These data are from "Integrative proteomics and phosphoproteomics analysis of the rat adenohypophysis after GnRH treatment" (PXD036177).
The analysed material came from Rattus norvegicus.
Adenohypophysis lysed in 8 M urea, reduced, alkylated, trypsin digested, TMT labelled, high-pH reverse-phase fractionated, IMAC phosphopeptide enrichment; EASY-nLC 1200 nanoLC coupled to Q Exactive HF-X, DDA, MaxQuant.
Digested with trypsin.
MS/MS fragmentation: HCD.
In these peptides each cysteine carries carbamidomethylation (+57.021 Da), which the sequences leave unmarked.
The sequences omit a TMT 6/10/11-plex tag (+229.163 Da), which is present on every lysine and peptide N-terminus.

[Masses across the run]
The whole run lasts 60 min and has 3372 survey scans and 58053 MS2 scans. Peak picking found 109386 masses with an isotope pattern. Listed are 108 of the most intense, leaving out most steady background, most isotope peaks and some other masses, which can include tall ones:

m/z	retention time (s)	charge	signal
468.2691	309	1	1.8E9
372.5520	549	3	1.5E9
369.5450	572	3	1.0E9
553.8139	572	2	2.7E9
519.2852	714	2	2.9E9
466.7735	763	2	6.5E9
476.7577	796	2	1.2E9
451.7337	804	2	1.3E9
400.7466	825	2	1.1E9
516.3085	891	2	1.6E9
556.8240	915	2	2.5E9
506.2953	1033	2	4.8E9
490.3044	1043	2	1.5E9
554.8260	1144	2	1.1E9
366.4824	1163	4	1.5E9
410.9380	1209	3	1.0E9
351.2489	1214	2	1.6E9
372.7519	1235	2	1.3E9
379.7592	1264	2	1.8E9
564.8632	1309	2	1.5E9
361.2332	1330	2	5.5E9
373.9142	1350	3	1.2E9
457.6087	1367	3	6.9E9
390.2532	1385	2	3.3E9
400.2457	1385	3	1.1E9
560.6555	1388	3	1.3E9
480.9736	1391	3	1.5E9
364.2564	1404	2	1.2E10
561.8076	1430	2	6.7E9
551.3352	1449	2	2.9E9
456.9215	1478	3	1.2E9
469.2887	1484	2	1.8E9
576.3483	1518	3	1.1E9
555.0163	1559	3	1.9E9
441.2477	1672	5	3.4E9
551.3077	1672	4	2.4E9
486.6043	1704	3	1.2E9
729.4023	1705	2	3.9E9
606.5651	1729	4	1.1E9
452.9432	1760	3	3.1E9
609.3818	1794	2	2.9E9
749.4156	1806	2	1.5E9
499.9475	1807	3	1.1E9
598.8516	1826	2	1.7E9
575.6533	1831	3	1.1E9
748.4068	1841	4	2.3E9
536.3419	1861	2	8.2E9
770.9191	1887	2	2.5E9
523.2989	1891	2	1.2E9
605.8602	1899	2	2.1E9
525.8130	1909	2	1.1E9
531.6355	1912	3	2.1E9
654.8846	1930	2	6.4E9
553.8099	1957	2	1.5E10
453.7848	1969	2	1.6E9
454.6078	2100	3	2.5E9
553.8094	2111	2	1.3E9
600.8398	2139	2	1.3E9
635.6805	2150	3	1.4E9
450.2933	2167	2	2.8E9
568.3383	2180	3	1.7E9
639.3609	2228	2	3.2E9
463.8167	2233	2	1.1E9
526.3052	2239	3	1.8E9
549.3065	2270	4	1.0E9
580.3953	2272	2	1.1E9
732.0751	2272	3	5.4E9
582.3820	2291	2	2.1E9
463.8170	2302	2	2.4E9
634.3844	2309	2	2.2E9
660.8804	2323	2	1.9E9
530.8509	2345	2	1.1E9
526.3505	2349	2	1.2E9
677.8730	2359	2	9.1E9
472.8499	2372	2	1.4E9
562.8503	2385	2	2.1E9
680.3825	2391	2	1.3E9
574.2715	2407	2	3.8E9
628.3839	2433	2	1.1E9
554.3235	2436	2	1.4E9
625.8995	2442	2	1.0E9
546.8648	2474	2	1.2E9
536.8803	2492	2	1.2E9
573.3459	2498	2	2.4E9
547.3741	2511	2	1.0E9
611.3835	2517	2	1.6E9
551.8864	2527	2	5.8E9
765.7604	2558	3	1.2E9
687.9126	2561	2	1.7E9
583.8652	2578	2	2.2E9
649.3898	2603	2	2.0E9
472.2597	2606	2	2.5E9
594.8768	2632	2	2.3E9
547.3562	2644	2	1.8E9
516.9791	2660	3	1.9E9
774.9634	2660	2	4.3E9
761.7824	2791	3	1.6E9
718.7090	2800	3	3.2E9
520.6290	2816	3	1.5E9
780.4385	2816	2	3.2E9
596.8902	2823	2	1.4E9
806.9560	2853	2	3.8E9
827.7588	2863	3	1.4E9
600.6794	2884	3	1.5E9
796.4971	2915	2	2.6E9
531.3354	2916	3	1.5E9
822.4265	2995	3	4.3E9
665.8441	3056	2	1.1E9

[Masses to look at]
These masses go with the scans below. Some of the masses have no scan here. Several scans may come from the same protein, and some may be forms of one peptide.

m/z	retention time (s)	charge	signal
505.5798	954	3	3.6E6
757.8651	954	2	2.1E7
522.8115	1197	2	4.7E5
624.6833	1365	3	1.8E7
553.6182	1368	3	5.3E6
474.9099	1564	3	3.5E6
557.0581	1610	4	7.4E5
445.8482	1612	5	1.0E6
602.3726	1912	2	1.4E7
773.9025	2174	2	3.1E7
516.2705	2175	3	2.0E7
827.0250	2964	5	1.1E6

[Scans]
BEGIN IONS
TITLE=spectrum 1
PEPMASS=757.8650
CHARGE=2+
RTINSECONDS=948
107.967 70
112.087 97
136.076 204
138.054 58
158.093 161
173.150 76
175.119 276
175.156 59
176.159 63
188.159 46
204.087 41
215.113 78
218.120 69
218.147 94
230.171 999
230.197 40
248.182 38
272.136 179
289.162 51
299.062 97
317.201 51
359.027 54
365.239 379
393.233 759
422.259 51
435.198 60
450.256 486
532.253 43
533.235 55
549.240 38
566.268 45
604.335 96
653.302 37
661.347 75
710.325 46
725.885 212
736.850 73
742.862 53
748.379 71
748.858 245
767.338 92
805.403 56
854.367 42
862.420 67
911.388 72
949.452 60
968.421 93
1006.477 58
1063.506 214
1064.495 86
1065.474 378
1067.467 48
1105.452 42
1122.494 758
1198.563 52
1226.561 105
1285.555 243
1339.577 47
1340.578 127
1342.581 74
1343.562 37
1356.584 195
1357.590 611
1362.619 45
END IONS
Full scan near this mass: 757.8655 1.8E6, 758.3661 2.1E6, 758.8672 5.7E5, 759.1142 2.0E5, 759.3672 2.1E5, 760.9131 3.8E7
Best match: YGPGGSGGSGGYGGR (prob. 0.99)
Source protein: Heterogeneous nuclear ribonucleoproteins A2/B1 (Hnrnpa2b1, A7VJC2)
Matched peaks: imm R-NH3 (112.087) | imm Y (136.076) | y(1)-NH3 (158.093) | y(1) (175.119) | y(2)-NH3 (215.113) | tag ion (230.171) | y(3)-NH3 (272.136) | y(3) (289.162) | a(1) (365.239) | b(1) (393.233) | a(2) (422.259) | y(4)-NH3 (435.198) | b(2) (450.256) | y(13)^2 (533.235) | y(6)-NH3 (549.240) | y(6) (566.268) | b(4) (604.335) | y(7) (653.302) | b(5) (661.347) | y(8) (710.325) | b(6) (748.379) | precursor-H2O^2 (748.858) | y(9) (767.338) | b(7) (805.403) | y(10) (854.367) | b(8) (862.420) | y(11) (911.388) | b(9) (949.452) | y(12) (968.421) | b(10) (1006.477) | b(11) (1063.506) | y(13) (1065.474) | y(14)-NH3 (1105.452) | y(14) (1122.494) | a(12) (1198.563) | b(12) (1226.561)

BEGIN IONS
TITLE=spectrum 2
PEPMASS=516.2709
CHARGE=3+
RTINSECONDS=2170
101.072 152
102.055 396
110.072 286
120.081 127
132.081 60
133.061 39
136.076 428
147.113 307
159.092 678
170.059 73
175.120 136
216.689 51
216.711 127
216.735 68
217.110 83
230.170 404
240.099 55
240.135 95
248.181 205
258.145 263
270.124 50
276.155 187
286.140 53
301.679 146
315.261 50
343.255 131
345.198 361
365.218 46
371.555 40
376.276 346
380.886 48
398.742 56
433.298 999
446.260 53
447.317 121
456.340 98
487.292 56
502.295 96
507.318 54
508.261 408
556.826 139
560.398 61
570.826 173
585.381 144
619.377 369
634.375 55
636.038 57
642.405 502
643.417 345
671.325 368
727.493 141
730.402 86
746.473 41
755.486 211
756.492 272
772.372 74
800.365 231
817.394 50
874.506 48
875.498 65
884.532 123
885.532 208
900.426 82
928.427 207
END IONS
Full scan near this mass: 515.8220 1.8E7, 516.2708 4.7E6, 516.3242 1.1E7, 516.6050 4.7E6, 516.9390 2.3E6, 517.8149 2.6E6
Best match: N(deam)YYEQWGK (prob. 0.99)
Source protein: Heterogeneous nuclear ribonucleoproteins A2/B1 (Hnrnpa2b1, A7VJC2)
Matched peaks: imm Q (101.072) | imm E (102.055) | imm Y (136.076) | imm W (159.092) | tag ion (230.170) | y(3)-NH3^2 (301.679) | b(1) (345.198) | y(1) (376.276) | y(2) (433.298) | b(2) (508.261) | y(3) (619.377) | b(3) (671.325) | a(4) (772.372) | b(4) (800.365) | a(5) (900.426) | b(5) (928.427)

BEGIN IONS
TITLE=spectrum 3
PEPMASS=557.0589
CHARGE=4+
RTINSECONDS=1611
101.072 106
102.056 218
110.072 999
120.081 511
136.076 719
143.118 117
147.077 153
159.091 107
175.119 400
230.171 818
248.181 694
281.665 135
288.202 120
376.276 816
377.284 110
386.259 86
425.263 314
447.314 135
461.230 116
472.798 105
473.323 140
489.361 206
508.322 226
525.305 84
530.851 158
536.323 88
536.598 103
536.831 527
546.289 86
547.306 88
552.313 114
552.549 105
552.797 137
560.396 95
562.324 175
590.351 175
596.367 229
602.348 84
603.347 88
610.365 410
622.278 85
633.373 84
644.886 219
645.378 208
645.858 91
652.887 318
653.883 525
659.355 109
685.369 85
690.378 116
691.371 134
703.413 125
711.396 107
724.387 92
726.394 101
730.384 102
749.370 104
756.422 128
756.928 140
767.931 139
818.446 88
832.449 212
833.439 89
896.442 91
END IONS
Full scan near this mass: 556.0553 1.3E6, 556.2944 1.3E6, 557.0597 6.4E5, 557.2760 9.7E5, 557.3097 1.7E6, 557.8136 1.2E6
Best match: FVGGIKEDTEEHHLR (prob. 0.99)
Source protein: Heterogeneous nuclear ribonucleoproteins A2/B1 (Hnrnpa2b1, A7VJC2) (or a close relative)
Matched peaks: imm E (102.056) | imm H (110.072) | imm F (120.081) | y(1) (175.119) | tag ion (230.171) | y(4)^2 (281.665) | y(2) (288.202) | y(3) (425.263) | y(7)^2 (461.230) | b(6)^2 (530.851) | precursor-H2O^4 (552.549) | precursor-NH3^4 (552.797) | y(4) (562.324) | b(4) (590.351) | b(8)^2 (652.887) | y(5) (691.371) | b(9)^2 (703.413) | b(10)^2 (767.931) | y(11)^2 (818.446) | b(11)^2 (832.449)

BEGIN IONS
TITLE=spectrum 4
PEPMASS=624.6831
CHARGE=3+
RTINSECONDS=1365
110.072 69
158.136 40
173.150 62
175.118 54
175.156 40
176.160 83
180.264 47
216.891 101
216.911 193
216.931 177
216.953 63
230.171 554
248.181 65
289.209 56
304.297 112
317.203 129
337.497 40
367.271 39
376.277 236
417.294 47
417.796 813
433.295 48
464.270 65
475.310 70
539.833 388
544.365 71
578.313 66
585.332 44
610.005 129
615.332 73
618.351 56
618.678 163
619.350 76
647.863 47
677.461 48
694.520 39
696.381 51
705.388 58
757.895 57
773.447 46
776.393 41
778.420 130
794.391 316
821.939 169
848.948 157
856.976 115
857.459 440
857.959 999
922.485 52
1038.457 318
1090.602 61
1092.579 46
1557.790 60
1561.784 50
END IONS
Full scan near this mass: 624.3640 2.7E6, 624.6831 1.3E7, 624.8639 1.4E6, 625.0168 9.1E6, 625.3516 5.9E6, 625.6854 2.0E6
Best match: SFNTDEDTKK (prob. 0.99)
Source protein: UTP--glucose-1-phosphate uridylyltransferase (Ugp2, A0A9K3Y8H8)
Matched peaks: tag ion (230.171) | a(1) (289.209) | b(1) (317.203) | y(2)^2 (367.271) | y(1) (376.277) | y(3)^2 (417.796) | b(2) (464.270) | y(4)^2 (475.310) | y(5)^2 (539.833) | b(3) (578.313) | precursor-H2O^3 (618.678) | y(7)^2 (647.863) | y(8)-NH3^2 (696.381) | b(5)-H2O (776.393) | y(9)^2 (778.420) | b(5) (794.391) | b(7) (1038.457)

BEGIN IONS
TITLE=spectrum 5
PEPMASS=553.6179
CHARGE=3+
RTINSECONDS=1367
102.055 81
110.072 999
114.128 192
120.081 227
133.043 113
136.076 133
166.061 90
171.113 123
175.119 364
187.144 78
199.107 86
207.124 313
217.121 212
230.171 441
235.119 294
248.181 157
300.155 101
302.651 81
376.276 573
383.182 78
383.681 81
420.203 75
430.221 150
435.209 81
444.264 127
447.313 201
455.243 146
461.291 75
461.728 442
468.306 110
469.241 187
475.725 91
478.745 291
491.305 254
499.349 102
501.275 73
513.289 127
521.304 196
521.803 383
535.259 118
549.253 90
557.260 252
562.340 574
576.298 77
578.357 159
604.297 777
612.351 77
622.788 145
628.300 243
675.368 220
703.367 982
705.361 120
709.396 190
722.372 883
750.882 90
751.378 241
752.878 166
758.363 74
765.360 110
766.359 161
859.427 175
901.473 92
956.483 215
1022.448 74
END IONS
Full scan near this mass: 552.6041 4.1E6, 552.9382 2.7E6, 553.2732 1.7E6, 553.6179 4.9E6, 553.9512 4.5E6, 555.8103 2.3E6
Best match: DVCVPHCADK (prob. 0.99)
Source protein: Multiple epidermal growth factor-like domains protein 10 (Megf10, F1MAP4)
Matched peaks: imm H (110.072) | imm C(cam) (133.043) | PH-CO internal (207.124) | tag ion (230.171) | PH internal (235.119) | y(1) (376.276) | y(5)^2 (430.221) | b(2) (444.264) | b(6)^2 (469.241) | y(6)^2 (478.745) | y(2) (491.305) | b(7)^2 (549.253) | y(3) (562.340) | a(3) (576.298) | b(3) (604.297) | a(4) (675.368) | b(4) (703.367) | y(4) (722.372) | y(5) (859.427) | y(6) (956.483)

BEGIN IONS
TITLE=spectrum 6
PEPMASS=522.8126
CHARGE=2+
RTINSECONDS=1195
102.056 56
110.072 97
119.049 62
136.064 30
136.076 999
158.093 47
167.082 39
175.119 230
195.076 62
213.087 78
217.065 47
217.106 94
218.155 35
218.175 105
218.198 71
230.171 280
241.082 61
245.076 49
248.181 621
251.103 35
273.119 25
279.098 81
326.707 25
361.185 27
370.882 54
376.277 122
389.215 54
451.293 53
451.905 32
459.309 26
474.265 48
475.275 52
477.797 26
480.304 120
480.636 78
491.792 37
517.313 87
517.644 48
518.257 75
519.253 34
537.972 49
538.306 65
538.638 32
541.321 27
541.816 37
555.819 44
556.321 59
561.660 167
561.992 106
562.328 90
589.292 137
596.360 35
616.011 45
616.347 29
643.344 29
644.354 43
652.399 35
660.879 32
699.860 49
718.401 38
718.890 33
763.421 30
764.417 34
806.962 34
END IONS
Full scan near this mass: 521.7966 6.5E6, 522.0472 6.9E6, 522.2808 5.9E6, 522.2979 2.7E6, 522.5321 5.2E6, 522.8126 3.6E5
Best match: no reliable match

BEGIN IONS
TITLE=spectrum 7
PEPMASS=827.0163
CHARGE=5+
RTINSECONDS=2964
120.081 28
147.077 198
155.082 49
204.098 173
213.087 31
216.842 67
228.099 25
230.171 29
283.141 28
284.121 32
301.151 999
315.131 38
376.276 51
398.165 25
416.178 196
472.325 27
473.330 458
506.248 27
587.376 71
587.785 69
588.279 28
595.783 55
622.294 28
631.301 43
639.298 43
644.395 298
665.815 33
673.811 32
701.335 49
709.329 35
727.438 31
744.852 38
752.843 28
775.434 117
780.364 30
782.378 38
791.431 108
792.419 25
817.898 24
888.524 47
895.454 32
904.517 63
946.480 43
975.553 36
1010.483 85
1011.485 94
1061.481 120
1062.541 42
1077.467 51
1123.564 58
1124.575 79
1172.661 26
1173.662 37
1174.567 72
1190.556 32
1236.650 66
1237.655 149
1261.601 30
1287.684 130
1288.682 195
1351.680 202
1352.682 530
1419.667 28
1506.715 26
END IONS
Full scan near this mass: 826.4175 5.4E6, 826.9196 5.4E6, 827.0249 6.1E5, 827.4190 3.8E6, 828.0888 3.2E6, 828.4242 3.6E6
Best match: no reliable match
Some peaks fit a peptide that may have been co-isolated: YFDSFGDLSSASAIM(ox)GNPK/3 at m/z 827.75, with y(1) (376.276) | y(2) (473.330) | y(3) (587.376) | y(4) (644.395) | y(5) (791.431) | y(6) (904.517) | y(7) (975.553) | b(7) (1061.481) | b(8) (1174.567) | b(9) (1261.601) | b(11) (1419.667)

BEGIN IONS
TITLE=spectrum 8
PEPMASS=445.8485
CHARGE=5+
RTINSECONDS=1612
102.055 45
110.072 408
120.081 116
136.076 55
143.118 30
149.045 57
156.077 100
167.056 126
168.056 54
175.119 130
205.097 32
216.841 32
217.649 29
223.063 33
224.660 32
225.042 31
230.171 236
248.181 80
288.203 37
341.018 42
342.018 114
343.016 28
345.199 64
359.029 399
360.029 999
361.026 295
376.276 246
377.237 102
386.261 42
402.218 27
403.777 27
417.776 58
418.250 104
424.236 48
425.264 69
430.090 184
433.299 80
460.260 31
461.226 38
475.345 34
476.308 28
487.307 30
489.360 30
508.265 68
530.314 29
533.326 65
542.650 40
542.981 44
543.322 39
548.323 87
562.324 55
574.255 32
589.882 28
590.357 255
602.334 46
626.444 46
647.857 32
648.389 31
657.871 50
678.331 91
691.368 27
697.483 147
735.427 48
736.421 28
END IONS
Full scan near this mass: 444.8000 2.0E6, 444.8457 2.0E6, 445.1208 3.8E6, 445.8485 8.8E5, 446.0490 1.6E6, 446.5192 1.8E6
Same neutral mass as scan 3, in a different charge state and at about the same time. Recurring here: that scan's b(4), y(1), y(2), y(3), y(4), y(5) and y(7)^2.
Best match: FVGGIKEDTEEHHLR (prob. 0.99)
Source protein: Heterogeneous nuclear ribonucleoproteins A2/B1 (Hnrnpa2b1, A7VJC2) (or a close relative)
Matched peaks: imm E (102.055) | imm H (110.072) | imm F (120.081) | y(1) (175.119) | tag ion (230.171) | y(2) (288.203) | b(1) (377.237) | y(3) (425.264) | y(7)^2 (461.226) | b(2) (476.308) | y(10)^3 (508.265) | b(3) (533.326) | y(4) (562.324) | y(9)-H2O^2 (574.255) | b(4) (590.357) | KED internal (602.334) | y(5) (691.368)

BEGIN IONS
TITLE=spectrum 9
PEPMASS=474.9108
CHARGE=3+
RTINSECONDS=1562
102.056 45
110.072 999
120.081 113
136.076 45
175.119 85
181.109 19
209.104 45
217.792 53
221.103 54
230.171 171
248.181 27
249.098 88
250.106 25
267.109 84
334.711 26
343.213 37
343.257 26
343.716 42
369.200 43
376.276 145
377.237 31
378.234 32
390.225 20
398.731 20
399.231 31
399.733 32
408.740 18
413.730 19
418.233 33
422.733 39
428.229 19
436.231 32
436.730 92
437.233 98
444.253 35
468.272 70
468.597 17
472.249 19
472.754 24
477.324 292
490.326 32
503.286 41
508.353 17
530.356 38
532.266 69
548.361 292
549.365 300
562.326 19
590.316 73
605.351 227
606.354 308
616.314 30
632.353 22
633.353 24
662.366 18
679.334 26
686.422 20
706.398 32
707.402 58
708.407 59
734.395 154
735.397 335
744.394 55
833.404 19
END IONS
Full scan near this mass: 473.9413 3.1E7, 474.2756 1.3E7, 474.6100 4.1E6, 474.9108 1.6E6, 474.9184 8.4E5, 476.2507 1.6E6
Best match: ICSPGFYGHR (prob. 0.99)
Source protein: Multiple epidermal growth factor-like domains protein 10 (Megf10, F1MAP4)
Matched peaks: imm H (110.072) | imm F (120.081) | imm Y (136.076) | y(1) (175.119) | tag ion (230.171) | b(1) (343.257) | y(3) (369.200) | b(2) (503.286) | y(4) (532.266) | a(3) (562.326) | b(3) (590.316) | y(5) (679.334) | b(5) (744.394) | y(7) (833.404)

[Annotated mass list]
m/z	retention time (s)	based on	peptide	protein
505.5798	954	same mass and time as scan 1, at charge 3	YGPGGSGGSGGYGGR	Hnrnpa2b1
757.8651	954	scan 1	YGPGGSGGSGGYGGR	Hnrnpa2b1
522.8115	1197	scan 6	unknown	-
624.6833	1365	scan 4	SFNTDEDTKK	Ugp2
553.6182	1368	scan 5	DVCVPHCADK	Megf10
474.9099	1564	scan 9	ICSPGFYGHR	Megf10
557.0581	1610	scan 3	FVGGIKEDTEEHHLR	Hnrnpa2b1 (or a close relative)
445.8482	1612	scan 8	FVGGIKEDTEEHHLR	Hnrnpa2b1 (or a close relative)
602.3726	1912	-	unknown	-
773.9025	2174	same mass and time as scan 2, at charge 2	N(deam)YYEQWGK	Hnrnpa2b1
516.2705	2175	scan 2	N(deam)YYEQWGK	Hnrnpa2b1
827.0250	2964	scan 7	unknown	-

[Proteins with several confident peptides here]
- Scans 1, 2, 3 and 8: 3 peptides of Heterogeneous nuclear ribonucleoproteins A2/B1 (Hnrnpa2b1, A7VJC2). These scans cover residues 39-46, 115-129 and 336-350 of its 353 residues. 1 of the peptides could also come from a close relative.
- Scans 5 and 9: 2 peptides of Multiple epidermal growth factor-like domains protein 10 (Megf10, F1MAP4). These scans cover residues 103-112 and 614-623 of its 1145 residues.